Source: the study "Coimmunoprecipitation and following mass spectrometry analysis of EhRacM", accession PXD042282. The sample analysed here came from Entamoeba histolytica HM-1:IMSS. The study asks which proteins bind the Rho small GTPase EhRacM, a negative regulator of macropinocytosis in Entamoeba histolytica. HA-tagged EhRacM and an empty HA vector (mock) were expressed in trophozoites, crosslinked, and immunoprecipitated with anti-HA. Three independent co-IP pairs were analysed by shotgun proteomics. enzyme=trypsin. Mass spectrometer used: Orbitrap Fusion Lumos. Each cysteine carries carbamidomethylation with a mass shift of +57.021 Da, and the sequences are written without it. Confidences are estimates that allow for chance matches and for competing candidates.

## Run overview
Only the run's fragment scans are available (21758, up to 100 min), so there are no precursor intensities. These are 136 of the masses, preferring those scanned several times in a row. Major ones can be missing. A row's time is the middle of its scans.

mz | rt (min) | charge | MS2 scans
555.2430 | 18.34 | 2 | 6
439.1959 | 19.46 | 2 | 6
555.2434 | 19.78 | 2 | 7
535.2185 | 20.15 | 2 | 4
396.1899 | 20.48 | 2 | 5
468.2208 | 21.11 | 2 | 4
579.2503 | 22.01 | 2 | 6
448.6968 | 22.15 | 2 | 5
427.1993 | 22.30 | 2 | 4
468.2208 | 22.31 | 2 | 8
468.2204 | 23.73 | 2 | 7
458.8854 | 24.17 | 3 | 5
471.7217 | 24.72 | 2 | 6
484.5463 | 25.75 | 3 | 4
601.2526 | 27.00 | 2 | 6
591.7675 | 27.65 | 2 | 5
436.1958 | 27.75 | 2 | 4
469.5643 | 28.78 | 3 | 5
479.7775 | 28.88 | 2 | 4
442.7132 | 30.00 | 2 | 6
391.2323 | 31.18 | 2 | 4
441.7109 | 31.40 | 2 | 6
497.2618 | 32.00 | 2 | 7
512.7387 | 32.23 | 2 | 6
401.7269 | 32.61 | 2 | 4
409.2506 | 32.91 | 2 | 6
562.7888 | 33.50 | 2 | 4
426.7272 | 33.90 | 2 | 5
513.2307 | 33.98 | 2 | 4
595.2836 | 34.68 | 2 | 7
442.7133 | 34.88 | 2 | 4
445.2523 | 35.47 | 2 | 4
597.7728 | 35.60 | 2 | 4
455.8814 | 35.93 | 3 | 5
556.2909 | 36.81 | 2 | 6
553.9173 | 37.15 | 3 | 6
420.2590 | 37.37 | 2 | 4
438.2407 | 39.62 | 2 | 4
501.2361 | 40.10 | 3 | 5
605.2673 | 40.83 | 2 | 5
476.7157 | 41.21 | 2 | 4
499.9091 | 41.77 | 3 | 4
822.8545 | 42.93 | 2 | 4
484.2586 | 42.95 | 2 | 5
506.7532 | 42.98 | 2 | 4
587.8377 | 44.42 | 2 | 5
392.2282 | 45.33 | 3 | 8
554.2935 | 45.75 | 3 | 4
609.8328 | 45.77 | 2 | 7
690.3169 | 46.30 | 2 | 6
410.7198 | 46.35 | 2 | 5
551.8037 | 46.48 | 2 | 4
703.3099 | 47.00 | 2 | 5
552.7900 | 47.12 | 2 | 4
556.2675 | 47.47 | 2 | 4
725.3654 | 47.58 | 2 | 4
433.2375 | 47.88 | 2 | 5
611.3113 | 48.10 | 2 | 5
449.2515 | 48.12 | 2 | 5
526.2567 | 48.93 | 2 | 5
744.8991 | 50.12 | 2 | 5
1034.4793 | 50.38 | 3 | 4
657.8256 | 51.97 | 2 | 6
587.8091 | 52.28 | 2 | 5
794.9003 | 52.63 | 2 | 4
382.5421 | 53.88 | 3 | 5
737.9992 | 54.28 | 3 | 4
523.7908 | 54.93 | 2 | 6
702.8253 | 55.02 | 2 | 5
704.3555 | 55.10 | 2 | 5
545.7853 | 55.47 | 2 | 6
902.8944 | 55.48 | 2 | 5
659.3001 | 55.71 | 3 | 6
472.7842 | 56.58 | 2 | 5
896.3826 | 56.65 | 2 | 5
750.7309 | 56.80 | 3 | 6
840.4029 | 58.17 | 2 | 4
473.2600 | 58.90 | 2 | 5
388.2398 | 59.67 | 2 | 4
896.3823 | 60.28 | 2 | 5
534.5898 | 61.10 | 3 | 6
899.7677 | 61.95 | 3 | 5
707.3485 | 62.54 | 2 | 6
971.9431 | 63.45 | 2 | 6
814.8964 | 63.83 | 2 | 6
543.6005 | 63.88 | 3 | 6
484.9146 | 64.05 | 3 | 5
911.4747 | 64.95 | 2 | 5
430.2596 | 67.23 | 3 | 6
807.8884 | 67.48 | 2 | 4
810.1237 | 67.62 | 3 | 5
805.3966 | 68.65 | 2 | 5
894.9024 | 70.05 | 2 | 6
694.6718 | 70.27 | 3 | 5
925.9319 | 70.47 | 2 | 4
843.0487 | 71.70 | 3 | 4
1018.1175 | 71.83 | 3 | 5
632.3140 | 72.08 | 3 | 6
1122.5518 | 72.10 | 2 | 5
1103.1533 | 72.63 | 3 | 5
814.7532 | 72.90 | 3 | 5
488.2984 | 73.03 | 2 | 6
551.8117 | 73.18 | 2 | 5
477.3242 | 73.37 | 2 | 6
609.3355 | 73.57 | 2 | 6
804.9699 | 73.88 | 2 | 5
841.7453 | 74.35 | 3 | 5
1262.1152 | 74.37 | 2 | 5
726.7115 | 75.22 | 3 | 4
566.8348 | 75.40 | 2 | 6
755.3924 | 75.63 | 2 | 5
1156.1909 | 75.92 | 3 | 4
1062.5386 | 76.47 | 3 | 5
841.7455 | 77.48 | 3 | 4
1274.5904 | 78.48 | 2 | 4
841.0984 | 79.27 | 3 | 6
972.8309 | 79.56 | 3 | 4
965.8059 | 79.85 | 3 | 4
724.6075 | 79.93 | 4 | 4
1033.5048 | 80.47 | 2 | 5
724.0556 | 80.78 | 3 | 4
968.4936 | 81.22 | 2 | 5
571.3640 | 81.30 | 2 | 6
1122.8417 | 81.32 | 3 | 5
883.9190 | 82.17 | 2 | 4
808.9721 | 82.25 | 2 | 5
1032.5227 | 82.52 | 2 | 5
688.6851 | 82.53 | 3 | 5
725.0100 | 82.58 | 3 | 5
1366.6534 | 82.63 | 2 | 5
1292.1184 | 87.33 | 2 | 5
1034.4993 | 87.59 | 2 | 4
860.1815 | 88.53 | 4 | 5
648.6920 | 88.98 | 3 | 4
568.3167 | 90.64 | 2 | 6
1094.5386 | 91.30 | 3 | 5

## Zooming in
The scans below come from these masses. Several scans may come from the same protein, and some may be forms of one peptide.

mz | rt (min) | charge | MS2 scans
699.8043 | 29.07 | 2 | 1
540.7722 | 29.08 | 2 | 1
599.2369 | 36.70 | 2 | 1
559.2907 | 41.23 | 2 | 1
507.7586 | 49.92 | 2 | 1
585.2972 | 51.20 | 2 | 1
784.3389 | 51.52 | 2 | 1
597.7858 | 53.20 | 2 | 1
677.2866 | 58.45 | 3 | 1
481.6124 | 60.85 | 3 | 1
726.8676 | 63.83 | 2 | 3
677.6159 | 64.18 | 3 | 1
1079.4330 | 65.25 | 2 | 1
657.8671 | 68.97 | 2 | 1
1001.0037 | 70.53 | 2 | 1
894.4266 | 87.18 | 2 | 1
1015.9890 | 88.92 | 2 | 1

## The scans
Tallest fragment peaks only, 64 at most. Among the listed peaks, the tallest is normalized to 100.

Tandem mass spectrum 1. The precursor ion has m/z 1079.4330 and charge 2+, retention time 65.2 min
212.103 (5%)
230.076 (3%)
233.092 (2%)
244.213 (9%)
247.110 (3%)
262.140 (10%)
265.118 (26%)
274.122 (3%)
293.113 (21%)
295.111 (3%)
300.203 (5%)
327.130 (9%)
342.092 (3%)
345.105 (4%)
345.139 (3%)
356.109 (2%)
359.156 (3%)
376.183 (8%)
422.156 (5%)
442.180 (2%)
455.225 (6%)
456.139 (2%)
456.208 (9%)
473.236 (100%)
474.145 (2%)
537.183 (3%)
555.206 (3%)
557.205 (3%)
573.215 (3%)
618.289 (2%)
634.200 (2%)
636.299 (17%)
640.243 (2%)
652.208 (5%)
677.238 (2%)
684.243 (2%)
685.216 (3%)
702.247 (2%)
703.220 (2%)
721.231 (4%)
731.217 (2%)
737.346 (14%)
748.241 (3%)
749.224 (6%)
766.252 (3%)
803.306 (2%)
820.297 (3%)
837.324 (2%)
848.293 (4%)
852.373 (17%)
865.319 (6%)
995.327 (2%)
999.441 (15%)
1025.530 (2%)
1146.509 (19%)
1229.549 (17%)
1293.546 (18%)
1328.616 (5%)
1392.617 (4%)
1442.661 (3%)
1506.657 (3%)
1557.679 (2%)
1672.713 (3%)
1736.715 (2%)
Peaks accounted for:
262.140: y2
376.183: y3
473.236: y4
636.299: y5
737.346: y6
852.373: y7
999.441: y8
1146.509: y9
1293.546: y10
1392.617: y11
1506.657: y12
1736.715: y14
293.113: b2
422.156: b3
537.183: b4
652.208: b5
766.252: b6
865.319: b7
359.156: y3-NH3
455.225: y4-H2O
456.208: y4-NH3
618.289: y5-H2O
1229.549: y10-CH4SO
1328.616: y11-CH4SO
1442.661: y12-CH4SO
1557.679: y13-CH4SO
1672.713: y14-CH4SO
634.200: b5-H2O
748.241: b6-H2O
749.224: b6-NH3
848.293: b7-NH3
995.327: b8-NH3
265.118: a2
837.324: a7
212.103: internal-PN
230.076: internal-DN
247.110: internal-VM(+15.99)
295.111: internal-M(+15.99)F
327.130: internal-PND
345.105: internal-DDN
442.180: internal-M(+15.99)FF
474.145: internal-EDDN
557.205: internal-M(+15.99)FFD
Proposed sequence: YEEDDNVM(+15.99)FFDTYPNDK (prob. 99%)

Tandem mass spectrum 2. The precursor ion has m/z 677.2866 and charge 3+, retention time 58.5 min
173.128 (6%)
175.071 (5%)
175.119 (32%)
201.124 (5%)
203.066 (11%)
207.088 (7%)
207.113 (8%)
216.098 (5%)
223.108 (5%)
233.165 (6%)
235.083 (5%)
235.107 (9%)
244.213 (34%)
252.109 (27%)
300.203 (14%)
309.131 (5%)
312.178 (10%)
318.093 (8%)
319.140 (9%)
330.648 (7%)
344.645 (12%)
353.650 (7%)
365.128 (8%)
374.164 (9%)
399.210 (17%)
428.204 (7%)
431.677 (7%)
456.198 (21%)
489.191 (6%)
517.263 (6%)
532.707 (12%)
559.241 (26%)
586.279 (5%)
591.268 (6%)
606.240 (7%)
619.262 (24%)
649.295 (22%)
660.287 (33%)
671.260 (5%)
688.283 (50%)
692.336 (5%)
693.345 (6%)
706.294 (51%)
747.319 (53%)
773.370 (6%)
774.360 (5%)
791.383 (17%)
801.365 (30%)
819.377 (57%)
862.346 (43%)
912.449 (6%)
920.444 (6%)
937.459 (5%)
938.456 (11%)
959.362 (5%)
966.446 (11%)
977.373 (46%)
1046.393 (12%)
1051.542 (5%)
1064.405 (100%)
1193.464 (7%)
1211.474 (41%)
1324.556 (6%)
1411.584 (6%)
Peaks accounted for:
175.119: y1
312.178: y2
399.210: y3
559.241: y4
660.287: y5
330.648: y5++
747.319: y6
374.164: y6++
862.346: y7
431.677: y7++
977.373: y8
489.191: y8++
1064.405: y9
532.707: y9++
1211.474: y10
606.240: y10++
1324.556: y11
1411.584: y12
252.109: b2
309.131: b3
456.198: b4
619.262: b5
706.294: b6
353.650: b6++
819.377: b7
966.446: b8
959.362: y8-H2O
1046.393: y9-H2O
1193.464: y10-H2O
235.083: b2-NH3
688.283: b6-H2O
344.645: b6-H2O++
801.365: b7-H2O
428.204: a4
591.268: a5
791.383: a7
938.456: a8
173.128: internal-SL-CO
175.071: internal-SD-CO
201.124: internal-SL
203.066: internal-SD
207.113: internal-FS-CO
235.107: internal-FS
318.093: internal-SDD
319.140: internal-NGF
Proposed sequence: HNGFYSLFSDDSTCSHR (prob. 99%)

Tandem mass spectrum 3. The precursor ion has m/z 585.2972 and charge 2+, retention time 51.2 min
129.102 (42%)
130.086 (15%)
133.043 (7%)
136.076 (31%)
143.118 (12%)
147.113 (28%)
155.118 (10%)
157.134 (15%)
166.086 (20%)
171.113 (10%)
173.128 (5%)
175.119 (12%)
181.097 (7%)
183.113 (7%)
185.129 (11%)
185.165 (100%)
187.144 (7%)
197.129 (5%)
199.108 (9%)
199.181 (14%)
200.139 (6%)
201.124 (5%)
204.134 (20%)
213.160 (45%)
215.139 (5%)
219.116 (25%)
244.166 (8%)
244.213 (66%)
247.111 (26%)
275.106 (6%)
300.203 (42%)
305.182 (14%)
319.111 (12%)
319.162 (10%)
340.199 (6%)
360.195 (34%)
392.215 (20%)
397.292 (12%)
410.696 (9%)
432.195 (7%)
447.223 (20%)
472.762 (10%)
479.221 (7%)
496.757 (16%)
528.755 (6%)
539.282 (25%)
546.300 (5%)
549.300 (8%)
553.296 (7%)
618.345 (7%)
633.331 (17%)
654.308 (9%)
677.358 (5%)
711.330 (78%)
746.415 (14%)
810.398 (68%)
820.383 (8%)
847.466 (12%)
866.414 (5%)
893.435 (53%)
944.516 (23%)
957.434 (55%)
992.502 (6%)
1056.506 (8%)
Peaks accounted for:
147.113: y1
204.134: y2
305.182: y3
392.215: y4
539.282: y5
654.308: y6
711.330: y7
810.398: y8
957.434: y9
479.221: y9++
1056.506: y10
528.755: y10++
213.160: b2
360.195: b3
129.102: y1-H2O
130.086: y1-NH3
893.435: y9-CH4SO
447.223: y9-CH4SO++
992.502: y10-CH4SO
496.757: y10-CH4SO++
185.165: a2
553.296: p-CH4SO++
219.116: internal-VM(+15.99)-CO
247.111: internal-VM(+15.99)
Proposed sequence: IVM(+15.99)VGDFSTGK (prob. 99%)
Probably co-isolated: IIPTISGTVNR, charge 2, m/z 585.85; its peaks: y1 175.119, y5 546.300, y6 633.331, y7 746.415, y8 847.466, y9 944.516

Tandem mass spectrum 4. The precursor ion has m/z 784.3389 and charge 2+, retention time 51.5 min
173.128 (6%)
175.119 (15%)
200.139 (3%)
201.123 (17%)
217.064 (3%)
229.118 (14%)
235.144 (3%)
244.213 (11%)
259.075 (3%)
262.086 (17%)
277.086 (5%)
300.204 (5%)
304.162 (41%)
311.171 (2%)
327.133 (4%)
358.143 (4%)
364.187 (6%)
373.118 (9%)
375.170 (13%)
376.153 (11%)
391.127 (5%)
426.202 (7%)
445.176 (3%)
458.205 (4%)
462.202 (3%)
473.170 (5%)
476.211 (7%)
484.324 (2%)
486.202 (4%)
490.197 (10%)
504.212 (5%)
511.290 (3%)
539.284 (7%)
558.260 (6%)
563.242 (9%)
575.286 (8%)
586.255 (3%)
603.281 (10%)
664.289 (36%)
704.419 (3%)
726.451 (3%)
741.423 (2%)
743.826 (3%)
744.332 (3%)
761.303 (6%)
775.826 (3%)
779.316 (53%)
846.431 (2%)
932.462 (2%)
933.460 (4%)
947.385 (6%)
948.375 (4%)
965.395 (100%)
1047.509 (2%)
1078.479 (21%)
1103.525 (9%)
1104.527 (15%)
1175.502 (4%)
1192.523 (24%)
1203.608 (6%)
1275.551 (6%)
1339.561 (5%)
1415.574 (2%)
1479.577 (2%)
Peaks accounted for:
175.119: y1
304.162: y2
476.211: y4
563.242: y5
664.289: y6
779.316: y7
965.395: y8
1078.479: y9
1192.523: y10
1339.561: y11
229.118: b2
376.153: b3
490.197: b4
603.281: b5
761.303: y7-H2O
947.385: y8-H2O
948.375: y8-NH3
1175.502: y10-NH3
358.143: b3-H2O
473.170: b4-NH3
539.284: b5-CH4SO
586.255: b5-NH3
201.123: a2
462.202: a4
575.286: a5
775.826: p-NH3++
259.075: internal-EM(+15.99)-H2O
262.086: internal-M(+15.99)N
277.086: internal-EM(+15.99)
373.118: internal-EM(+15.99)N-H2O
375.170: internal-M(+15.99)NL
391.127: internal-EM(+15.99)N
504.212: internal-EM(+15.99)NL
Proposed sequence: VEM(+15.99)NLWDTSGDER (prob. 99%)

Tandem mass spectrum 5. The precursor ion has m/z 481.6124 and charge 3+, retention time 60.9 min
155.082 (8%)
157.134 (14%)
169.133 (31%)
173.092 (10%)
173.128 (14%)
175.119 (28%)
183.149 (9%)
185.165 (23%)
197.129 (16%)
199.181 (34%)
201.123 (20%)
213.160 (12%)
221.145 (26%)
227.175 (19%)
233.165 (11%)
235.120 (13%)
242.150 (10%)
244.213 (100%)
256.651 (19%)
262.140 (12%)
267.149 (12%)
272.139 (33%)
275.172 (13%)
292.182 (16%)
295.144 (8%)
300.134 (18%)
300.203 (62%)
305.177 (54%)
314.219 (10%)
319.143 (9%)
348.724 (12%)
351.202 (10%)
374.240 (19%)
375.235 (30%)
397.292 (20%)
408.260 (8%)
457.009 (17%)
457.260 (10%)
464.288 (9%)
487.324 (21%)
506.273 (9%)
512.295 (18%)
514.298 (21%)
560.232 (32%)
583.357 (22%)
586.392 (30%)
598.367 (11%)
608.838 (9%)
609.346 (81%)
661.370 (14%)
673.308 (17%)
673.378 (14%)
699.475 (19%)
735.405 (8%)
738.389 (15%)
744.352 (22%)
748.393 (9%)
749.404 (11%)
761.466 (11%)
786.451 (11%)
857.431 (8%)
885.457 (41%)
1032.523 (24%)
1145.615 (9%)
Peaks accounted for:
275.172: y3
374.240: y4
487.324: y5
586.392: y6
699.475: y7
560.232: b6
673.308: b7
744.352: b8
857.431: b9
201.123: y2-NH3
Proposed sequence: KSGGDDIAIVLVGAK (prob. 99%)

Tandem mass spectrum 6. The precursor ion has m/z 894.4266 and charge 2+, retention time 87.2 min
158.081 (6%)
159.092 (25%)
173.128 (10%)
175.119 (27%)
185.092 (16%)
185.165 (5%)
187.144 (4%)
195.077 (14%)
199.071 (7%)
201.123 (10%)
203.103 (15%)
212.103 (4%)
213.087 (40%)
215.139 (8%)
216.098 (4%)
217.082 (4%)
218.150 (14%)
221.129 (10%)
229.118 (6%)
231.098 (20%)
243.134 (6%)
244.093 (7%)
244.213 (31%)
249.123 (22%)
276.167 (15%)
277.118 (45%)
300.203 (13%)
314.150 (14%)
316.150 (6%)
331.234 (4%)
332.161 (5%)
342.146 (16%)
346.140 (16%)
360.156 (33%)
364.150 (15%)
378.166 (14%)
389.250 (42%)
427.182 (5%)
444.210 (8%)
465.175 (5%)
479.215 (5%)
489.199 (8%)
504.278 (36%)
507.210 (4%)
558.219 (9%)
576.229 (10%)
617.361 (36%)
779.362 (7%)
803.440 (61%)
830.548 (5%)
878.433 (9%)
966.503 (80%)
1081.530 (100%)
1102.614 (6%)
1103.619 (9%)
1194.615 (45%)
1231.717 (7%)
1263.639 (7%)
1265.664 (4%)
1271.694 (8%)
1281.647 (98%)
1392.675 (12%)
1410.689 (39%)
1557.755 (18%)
Peaks accounted for:
175.119: y1
276.167: y2
389.250: y3
504.278: y4
617.361: y5
803.440: y6
966.503: y7
1081.530: y8
1194.615: y9
1281.647: y10
1410.689: y11
1557.755: y12
231.098: b2
378.166: b3
507.210: b4
1263.639: y10-H2O
1392.675: y11-H2O
213.087: b2-H2O
360.156: b3-H2O
489.199: b4-H2O
576.229: b5-H2O
203.103: a2
479.215: a4
173.128: internal-SL-CO
187.144: internal-LT-CO
199.071: internal-ES-H2O
201.123: internal-SL
215.139: internal-LT
217.082: internal-ES
221.129: internal-TF-CO
229.118: internal-LD
249.123: internal-TF
277.118: internal-FE
316.150: internal-SLD
346.140: internal-FES-H2O
364.150: internal-FES
465.175: internal-DYW
159.092: Imm-W
Proposed sequence: ETFESLDYWIDLTR (prob. 99%)

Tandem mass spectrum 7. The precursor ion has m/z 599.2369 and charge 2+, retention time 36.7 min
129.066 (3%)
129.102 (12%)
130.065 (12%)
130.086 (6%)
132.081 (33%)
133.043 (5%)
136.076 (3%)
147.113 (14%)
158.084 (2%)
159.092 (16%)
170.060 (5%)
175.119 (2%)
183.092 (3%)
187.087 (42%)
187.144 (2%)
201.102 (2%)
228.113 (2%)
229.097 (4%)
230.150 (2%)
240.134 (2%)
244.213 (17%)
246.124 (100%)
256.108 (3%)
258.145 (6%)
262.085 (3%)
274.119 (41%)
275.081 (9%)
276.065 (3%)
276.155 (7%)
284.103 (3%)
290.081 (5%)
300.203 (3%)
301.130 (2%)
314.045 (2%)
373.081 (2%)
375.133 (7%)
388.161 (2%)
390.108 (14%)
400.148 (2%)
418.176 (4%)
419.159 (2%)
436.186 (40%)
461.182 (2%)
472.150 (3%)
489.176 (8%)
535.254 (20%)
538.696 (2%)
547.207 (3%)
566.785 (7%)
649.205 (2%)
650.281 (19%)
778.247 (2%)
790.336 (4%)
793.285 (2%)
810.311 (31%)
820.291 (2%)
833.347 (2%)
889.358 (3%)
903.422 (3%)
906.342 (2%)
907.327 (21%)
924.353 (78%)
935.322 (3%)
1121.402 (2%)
Peaks accounted for:
147.113: y1
276.155: y2
436.186: y3
535.254: y4
650.281: y5
810.311: y6
924.353: y7
274.119: b2
388.161: b3
129.102: y1-H2O
130.086: y1-NH3
258.145: y2-H2O
418.176: y3-H2O
419.159: y3-NH3
793.285: y6-NH3
906.342: y7-H2O
907.327: y7-NH3
547.207: y8-NH3++
256.108: b2-H2O
246.124: a2
262.085: internal-CE-CO
275.081: internal-NC
276.065: internal-CD
290.081: internal-CE
301.130: internal-WN
375.133: internal-CDV
390.108: internal-NCD
489.176: internal-NCDV
133.043: Imm-C(cam)
159.092: Imm-W
Proposed sequence: SWNCDVCEK (prob. 99%)

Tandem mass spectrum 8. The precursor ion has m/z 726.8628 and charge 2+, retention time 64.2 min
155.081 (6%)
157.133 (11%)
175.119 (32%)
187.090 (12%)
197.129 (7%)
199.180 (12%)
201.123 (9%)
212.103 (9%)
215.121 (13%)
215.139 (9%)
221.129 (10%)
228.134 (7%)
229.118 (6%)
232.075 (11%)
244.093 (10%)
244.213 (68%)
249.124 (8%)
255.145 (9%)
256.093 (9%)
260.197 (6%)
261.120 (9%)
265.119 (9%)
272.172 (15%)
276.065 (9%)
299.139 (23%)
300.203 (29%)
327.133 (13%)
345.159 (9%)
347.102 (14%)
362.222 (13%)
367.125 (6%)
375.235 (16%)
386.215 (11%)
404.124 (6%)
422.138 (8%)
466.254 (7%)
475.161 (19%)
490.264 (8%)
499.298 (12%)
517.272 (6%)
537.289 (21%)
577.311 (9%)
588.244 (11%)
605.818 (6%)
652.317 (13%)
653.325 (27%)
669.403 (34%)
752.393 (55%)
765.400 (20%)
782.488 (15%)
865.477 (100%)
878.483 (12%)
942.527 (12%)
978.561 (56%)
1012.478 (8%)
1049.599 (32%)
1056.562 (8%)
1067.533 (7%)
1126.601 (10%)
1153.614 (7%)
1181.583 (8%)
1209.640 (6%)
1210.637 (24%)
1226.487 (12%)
Peaks accounted for:
175.119: y1
375.235: y3
490.264: y4
653.325: y5
752.393: y6
865.477: y7
978.561: y8
1049.599: y9
1209.640: y10
244.093: b3
404.124: b4
475.161: b5
588.244: b6
345.159: internal-CAI
347.102: internal-ADC
Proposed sequence: GADCAIIVYDVTR (prob. 99%)
Probably co-isolated: YYFTIIDAPGHR, charge 2, m/z 726.87; its peaks: b2 327.133, y4 466.254, y5 537.289, y6 652.317, y7 765.400, y8 878.483, y10 1126.601

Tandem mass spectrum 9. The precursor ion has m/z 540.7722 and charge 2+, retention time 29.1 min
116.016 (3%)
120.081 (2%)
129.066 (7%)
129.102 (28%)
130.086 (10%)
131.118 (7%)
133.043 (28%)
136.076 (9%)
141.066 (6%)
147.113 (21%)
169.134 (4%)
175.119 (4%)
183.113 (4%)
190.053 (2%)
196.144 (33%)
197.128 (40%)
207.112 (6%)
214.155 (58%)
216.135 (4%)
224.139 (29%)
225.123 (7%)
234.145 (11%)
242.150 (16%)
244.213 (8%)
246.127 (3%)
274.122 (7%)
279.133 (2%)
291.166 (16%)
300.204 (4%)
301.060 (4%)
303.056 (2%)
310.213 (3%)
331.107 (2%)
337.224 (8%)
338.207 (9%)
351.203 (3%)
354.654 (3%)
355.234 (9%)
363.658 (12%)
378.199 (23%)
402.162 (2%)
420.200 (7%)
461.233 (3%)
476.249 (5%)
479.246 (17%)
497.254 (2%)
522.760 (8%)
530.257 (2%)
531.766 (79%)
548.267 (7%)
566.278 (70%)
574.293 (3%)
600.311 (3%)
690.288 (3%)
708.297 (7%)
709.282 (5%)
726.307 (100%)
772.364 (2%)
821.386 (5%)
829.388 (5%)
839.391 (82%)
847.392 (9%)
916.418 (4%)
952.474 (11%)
Peaks accounted for:
147.113: y1
234.145: y2
291.166: y3
378.199: y4
479.246: y5
566.278: y6
726.307: y7
363.658: y7++
839.391: y8
420.200: y8++
952.474: y9
242.150: b2
355.234: b3
847.392: b8
129.102: y1-H2O
130.086: y1-NH3
216.135: y2-H2O
461.233: y5-H2O
548.267: y6-H2O
708.297: y7-H2O
709.282: y7-NH3
354.654: y7-H2O++
821.386: y8-H2O
224.139: b2-H2O
225.123: b2-NH3
337.224: b3-H2O
338.207: b3-NH3
497.254: b4-H2O
772.364: b7-H2O
829.388: b8-H2O
916.418: b9-H2O
214.155: a2
531.766: p-H2O++
246.127: internal-LC-CO
274.122: internal-LC
133.043: Imm-C(cam)
Proposed sequence: QLLCSTSGSK (prob. 99%)

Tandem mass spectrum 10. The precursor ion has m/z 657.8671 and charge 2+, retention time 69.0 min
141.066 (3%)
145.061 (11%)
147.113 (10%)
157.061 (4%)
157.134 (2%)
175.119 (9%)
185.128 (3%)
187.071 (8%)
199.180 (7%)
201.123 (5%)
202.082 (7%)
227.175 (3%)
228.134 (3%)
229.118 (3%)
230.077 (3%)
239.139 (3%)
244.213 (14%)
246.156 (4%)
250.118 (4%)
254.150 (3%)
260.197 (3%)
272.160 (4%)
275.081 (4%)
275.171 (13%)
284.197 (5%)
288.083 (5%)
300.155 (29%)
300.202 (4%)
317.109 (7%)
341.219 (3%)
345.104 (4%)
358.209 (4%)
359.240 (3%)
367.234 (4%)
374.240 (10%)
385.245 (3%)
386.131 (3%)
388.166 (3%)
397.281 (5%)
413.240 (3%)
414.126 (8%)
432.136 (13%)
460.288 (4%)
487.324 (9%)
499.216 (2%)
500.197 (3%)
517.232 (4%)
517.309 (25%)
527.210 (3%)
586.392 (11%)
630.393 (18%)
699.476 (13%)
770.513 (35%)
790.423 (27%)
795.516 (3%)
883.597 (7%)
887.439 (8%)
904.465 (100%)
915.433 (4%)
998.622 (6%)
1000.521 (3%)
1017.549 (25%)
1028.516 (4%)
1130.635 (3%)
Against scan 5, the neutral mass is about 128.10 Da lighter. Recurring here: that scan's y3, y4, y5, y6 and y7. Shifted by that mass: scan 5's b6 to 432.136 (b5 here).
Peaks accounted for:
147.113: y1
275.171: y3
374.240: y4
487.324: y5
586.392: y6
699.476: y7
770.513: y8
883.597: y9
998.622: y10
145.061: b2
202.082: b3
317.109: b4
432.136: b5
201.123: y2-NH3
414.126: b5-H2O
527.210: b6-H2O
228.134: internal-VGA
230.077: internal-GGD
284.197: internal-AIV
288.083: internal-GDD
341.219: internal-LVGA
345.104: internal-GGDD
397.281: internal-IAIV
Proposed sequence: SGGDDIAIVLVGAK (prob. 99%)
Probably co-isolated: ADLINCLGTIAR, charge 2, m/z 658.86; its peaks: y1 175.119, b2 187.071, y2 246.156, b3 300.155, y3 359.240, b4 413.240, y4 460.288, y5 517.309, y6 630.393, y7 790.423, y8 904.465, y9 1017.549, y10 1130.635

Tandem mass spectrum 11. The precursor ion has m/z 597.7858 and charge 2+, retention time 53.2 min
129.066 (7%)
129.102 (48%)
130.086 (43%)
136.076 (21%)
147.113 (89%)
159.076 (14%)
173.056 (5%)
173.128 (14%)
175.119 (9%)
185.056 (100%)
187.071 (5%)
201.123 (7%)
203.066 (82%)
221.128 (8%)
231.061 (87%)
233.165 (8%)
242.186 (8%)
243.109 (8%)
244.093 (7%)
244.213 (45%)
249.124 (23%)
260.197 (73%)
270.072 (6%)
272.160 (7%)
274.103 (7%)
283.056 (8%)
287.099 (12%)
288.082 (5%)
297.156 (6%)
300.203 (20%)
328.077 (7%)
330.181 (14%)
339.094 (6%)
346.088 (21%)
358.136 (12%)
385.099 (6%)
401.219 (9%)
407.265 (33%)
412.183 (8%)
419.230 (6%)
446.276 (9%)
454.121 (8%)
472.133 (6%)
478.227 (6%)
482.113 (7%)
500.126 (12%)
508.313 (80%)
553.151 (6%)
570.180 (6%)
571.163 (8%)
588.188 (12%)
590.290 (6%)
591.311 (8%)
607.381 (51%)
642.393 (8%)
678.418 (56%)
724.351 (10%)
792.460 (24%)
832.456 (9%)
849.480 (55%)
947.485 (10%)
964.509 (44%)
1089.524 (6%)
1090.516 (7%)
Peaks accounted for:
147.113: y1
260.197: y2
407.265: y3
508.313: y4
607.381: y5
678.418: y6
792.460: y7
849.480: y8
964.509: y9
231.061: b2
346.088: b3
588.188: b6
129.102: y1-H2O
130.086: y1-NH3
242.186: y2-H2O
832.456: y8-NH3
947.485: y9-NH3
328.077: b3-H2O
385.099: b4-H2O
500.126: b5-NH3
570.180: b6-H2O
571.163: b6-NH3
203.066: a2
173.056: internal-DG
173.128: internal-VT-CO
201.123: internal-VT
221.128: internal-TF-CO
243.109: internal-GNA
249.124: internal-TF
272.160: internal-AVT
287.099: internal-DGN
288.082: internal-DDG
358.136: internal-DGNA
419.230: internal-AVTF
Proposed sequence: DDDGNAVTFIK (prob. 99%)

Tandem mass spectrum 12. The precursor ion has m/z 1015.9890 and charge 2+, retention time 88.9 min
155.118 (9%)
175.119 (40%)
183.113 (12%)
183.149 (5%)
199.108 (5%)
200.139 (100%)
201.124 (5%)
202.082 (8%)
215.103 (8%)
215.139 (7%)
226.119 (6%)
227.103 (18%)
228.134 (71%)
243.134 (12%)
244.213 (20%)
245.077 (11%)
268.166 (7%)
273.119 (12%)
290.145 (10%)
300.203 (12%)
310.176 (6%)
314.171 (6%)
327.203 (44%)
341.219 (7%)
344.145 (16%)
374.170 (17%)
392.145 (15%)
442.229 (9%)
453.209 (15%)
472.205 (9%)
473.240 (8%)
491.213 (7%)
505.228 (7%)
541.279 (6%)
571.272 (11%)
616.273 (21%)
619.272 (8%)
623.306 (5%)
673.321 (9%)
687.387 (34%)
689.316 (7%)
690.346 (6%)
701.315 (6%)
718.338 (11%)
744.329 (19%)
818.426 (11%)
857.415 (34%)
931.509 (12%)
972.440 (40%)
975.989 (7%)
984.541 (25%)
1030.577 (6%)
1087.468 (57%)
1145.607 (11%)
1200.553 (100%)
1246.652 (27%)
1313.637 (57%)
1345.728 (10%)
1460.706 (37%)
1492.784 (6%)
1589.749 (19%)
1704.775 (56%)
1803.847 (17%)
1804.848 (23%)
Peaks accounted for:
175.119: y1
290.145: y2
453.209: y3
616.273: y4
744.329: y5
857.415: y6
972.440: y7
1087.468: y8
1200.553: y9
1313.637: y10
1460.706: y11
1589.749: y12
1704.775: y13
1803.847: y14
228.134: b2
327.203: b3
442.229: b4
571.272: b5
718.338: b6
273.119: y2-NH3
310.176: b3-NH3
701.315: b6-NH3
200.139: a2
690.346: a6
215.103: internal-VD
245.077: internal-DE
344.145: internal-VDE
392.145: internal-DEF
472.205: internal-DDIQ
491.213: internal-VDEF
505.228: internal-DEFI
1804.848: y14 iso1
Proposed sequence: NLVDEFILDDIQYYDR (prob. 99%)
Probably co-isolated: IEAPEFVTDVLMPQLAMK, charge 2, m/z 1016.53; its peaks: b2 243.134, b3 314.171, y6 687.387, y7 818.426, y8 931.509, y9 1030.577, y10 1145.607, y11 1246.652, y12 1345.728, y13 1492.784

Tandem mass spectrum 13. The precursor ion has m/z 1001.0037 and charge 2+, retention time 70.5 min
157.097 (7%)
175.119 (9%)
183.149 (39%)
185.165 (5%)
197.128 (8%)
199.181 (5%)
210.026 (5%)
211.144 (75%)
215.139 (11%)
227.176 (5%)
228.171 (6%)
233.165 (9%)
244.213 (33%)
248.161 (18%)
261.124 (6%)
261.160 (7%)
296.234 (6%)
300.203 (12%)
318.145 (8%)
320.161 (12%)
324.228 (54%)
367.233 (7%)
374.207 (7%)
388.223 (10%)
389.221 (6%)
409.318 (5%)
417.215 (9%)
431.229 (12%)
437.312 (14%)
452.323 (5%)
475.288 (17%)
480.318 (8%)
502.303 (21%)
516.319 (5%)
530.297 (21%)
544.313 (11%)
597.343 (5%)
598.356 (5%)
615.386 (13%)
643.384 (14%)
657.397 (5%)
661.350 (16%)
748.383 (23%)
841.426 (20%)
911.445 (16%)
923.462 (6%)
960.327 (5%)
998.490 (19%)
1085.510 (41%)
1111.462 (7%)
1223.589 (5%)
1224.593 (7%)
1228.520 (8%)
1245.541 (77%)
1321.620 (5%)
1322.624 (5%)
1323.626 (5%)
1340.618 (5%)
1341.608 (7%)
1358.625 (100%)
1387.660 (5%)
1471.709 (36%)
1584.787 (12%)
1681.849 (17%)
Peaks accounted for:
248.161: y2
475.288: y4
661.350: y6
748.383: y7
911.445: y8
1085.510: y10
1245.541: y11
1358.625: y12
1471.709: y13
1584.787: y14
1681.849: y15
841.426: y15++
157.097: b2
320.161: b3
417.215: b4
530.297: b5
643.384: b6
1228.520: y11-NH3
1340.618: y12-H2O
1341.608: y12-NH3
389.221: a4
502.303: a5
615.386: a6
183.149: internal-PL-CO
197.128: internal-IT-H2O
199.181: internal-LI-CO
211.144: internal-PL
215.139: internal-IT
227.176: internal-LI
261.124: internal-YP
318.145: internal-GYP
324.228: internal-PLI
374.207: internal-YPL
431.229: internal-GYPL
437.312: internal-PLIL
597.343: internal-PLILC
Proposed sequence: VGYPLILCSSYSGENITK (prob. 99%)

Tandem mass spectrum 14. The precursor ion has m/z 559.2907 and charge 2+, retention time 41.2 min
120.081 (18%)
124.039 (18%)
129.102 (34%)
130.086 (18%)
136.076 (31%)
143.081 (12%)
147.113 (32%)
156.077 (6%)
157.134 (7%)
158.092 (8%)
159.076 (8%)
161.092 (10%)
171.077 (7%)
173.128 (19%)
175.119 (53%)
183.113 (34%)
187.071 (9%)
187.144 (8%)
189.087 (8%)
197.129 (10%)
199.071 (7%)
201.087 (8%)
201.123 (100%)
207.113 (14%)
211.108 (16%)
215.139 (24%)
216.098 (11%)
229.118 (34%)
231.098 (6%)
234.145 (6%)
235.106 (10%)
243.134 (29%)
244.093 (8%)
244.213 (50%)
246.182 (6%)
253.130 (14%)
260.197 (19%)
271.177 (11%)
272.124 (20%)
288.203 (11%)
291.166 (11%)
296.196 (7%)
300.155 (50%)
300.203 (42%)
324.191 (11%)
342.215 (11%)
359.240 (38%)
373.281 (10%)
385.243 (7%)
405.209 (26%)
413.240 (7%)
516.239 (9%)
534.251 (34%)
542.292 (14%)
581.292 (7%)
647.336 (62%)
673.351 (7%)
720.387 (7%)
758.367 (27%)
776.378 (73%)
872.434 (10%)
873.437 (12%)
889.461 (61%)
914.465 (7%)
Peaks accounted for:
147.113: y1
234.145: y2
291.166: y3
405.209: y4
534.251: y5
647.336: y6
776.378: y7
889.461: y8
229.118: b2
129.102: y1-H2O
130.086: y1-NH3
516.239: y5-H2O
758.367: y7-H2O
872.434: y8-NH3
211.108: b2-H2O
324.191: b3-H2O
201.123: a2
215.139: internal-IE-CO
216.098: internal-EN-CO
243.134: internal-IE
244.093: internal-EN
Proposed sequence: EVIELENGSK (prob. 99%)

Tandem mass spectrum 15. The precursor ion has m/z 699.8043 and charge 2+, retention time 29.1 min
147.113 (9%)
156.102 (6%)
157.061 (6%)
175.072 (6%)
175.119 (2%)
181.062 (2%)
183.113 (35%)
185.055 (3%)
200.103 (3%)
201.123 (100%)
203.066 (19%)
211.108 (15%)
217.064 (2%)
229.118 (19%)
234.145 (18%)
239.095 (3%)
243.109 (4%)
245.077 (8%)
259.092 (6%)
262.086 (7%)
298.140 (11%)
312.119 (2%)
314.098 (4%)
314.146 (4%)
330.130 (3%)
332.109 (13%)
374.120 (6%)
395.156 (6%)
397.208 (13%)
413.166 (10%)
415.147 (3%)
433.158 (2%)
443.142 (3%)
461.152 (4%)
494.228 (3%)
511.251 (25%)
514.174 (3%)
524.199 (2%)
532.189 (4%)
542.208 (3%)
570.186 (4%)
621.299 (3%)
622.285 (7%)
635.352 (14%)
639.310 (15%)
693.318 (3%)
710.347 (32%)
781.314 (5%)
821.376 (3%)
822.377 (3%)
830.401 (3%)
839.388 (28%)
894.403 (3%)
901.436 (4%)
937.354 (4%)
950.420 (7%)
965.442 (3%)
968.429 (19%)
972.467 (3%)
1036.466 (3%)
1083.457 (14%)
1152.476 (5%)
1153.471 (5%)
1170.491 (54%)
Peaks accounted for:
147.113: y1
234.145: y2
397.208: y3
511.251: y4
639.310: y5
710.347: y6
839.388: y7
968.429: y8
1083.457: y9
1170.491: y10
229.118: b2
494.228: y4-NH3
621.299: y5-H2O
622.285: y5-NH3
693.318: y6-NH3
821.376: y7-H2O
950.420: y8-H2O
1152.476: y10-H2O
1153.471: y10-NH3
211.108: b2-H2O
298.140: b3-H2O
413.166: b4-H2O
542.208: b5-H2O
201.123: a2
175.072: internal-SD-CO
185.055: internal-SD-H2O
200.103: internal-AQ
203.066: internal-SD
243.109: internal-QN
245.077: internal-DE
259.092: internal-EE
312.119: internal-EEA-H2O
314.098: internal-SDE-H2O
314.146: internal-AQN
330.130: internal-EEA
332.109: internal-SDE
374.120: internal-DEE
461.152: internal-SDEE
822.377: y7-H2O iso1
Proposed sequence: EVSDEEAQNYSK (prob. 99%)

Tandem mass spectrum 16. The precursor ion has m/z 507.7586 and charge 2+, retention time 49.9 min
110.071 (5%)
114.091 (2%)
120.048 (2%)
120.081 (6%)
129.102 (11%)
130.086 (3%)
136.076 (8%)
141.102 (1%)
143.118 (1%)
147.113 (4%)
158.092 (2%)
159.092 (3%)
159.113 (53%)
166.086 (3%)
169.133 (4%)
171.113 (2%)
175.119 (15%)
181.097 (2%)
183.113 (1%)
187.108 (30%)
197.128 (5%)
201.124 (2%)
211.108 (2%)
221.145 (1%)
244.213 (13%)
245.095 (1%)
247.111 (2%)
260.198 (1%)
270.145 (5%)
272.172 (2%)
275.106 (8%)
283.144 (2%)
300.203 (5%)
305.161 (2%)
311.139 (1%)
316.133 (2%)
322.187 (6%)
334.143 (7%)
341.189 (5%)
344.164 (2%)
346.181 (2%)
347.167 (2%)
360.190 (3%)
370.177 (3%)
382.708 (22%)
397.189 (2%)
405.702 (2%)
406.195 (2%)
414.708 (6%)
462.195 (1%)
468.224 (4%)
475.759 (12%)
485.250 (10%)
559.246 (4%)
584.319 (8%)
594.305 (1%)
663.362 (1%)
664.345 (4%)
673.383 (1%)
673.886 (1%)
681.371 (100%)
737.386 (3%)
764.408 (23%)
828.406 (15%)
Peaks accounted for:
175.119: y1
322.187: y2
485.250: y3
584.319: y4
681.371: y5
341.189: y5++
828.406: y6
414.708: y6++
187.108: b2
334.143: b3
158.092: y1-NH3
305.161: y2-NH3
468.224: y3-NH3
664.345: y5-NH3
764.408: y6-CH4SO
382.708: y6-CH4SO++
406.195: y6-NH3++
270.145: b3-CH4SO
316.133: b3-H2O
159.113: a2
475.759: p-CH4SO++
169.133: internal-PV-CO
197.128: internal-PV
245.095: internal-M(+15.99)P
247.111: internal-VM(+15.99)
283.144: internal-YF-CO
311.139: internal-YF
344.164: internal-VM(+15.99)P
360.190: internal-PVY
120.081: Imm-F
136.076: Imm-Y
Proposed sequence: SVM(+15.99)PVYFR (prob. 99%)

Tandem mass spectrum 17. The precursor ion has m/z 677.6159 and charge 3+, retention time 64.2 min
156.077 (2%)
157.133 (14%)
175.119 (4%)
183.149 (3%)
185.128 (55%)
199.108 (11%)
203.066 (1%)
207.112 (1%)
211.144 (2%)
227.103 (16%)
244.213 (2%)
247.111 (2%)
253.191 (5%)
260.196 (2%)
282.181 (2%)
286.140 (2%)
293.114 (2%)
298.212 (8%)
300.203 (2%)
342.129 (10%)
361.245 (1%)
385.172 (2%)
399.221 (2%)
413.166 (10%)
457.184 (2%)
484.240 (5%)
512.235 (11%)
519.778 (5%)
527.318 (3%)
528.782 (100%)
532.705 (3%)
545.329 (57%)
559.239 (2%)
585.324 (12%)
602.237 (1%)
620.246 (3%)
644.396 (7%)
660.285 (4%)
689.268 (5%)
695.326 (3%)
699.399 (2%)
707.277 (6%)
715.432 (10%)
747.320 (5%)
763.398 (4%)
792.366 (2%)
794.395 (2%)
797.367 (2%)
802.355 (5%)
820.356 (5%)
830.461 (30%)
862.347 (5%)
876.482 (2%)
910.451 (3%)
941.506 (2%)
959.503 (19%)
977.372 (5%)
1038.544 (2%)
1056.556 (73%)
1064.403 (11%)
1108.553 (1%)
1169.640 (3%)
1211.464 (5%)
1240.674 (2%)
Relative to scan 2, this peptide measures about 0.99 Da heavier. Recurring here: that scan's y4, y5, y6, y7, y8, y9, y9++ and y10. Shifted by that mass: scan 2's b4 to 457.184, b5 to 620.246, b6 to 707.277, b7 to 820.356.
Peaks accounted for:
175.119: y1
559.239: y4
660.285: y5
747.320: y6
862.347: y7
977.372: y8
1064.403: y9
532.705: y9++
1211.464: y10
457.184: b4
620.246: b5
707.277: b6
820.356: b7
602.237: b5-H2O
689.268: b6-H2O
802.355: b7-H2O
792.366: a7
Proposed sequence: HN(+0.98)GFYSLFSDDSTCSHR (prob. 85%)

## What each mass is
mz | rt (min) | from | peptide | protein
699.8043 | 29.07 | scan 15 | EVSDEEAQNYSK | Rab family GTPase (A0A8U0WPB0)
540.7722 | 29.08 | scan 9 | QLLCSTSGSK | Uncharacterized protein (C4MA45)
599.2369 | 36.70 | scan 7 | SWNCDVCEK | Uncharacterized protein (C4MA45)
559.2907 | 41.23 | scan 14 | EVIELENGSK | Rab family GTPase (A0A8U0WPB0)
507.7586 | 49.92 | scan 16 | SVM(+15.99)PVYFR | Rab family GTPase (A0A8U0WPB0)
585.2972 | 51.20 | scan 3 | IVM(+15.99)VGDFSTGK | Rab family GTPase (A0A8U0WPB0)
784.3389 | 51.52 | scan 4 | VEM(+15.99)NLWDTSGDER | Rab family GTPase (A0A8U0WPB0)
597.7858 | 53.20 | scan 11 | DDDGNAVTFIK | Uncharacterized protein (C4MA45)
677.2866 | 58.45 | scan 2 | HNGFYSLFSDDSTCSHR | Uncharacterized protein (C4MA45)
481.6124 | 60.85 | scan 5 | KSGGDDIAIVLVGAK | Rab family GTPase (A0A8U0WPB0)
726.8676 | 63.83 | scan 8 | GADCAIIVYDVTR | Rab family GTPase (A0A8U0WPB0)
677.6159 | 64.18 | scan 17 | HN(+0.98)GFYSLFSDDSTCSHR | Uncharacterized protein (C4MA45)
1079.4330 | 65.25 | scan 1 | YEEDDNVM(+15.99)FFDTYPNDK | Uncharacterized protein (C4MA45)
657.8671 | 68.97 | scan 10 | SGGDDIAIVLVGAK | Rab family GTPase (A0A8U0WPB0)
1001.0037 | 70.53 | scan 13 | VGYPLILCSSYSGENITK | Rab family GTPase (A0A8U0WPB0)
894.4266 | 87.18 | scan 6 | ETFESLDYWIDLTR | Rab family GTPase (A0A8U0WPB0)
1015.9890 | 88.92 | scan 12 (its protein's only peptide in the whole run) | NLVDEFILDDIQYYDR | Chitinase (C4LTV9) (rests on one peptide)

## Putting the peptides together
- Scans 1, 2, 7, 9, 11 and 17: 5 peptides of Uncharacterized protein (EHI_067090, C4MA45). These scans cover residues 25-35, 89-98, 111-127, 152-168 and 180-188 of its 212 residues.
- Scans 3, 4, 5, 6, 8, 10, 13, 14, 15 and 16: 10 peptides of Rab family GTPase (EHI_040310, A0A8U0WPB0). These scans cover residues 8-18, 45-67, 70-90, 92-120, 126-137 and 139-156 of its 193 residues.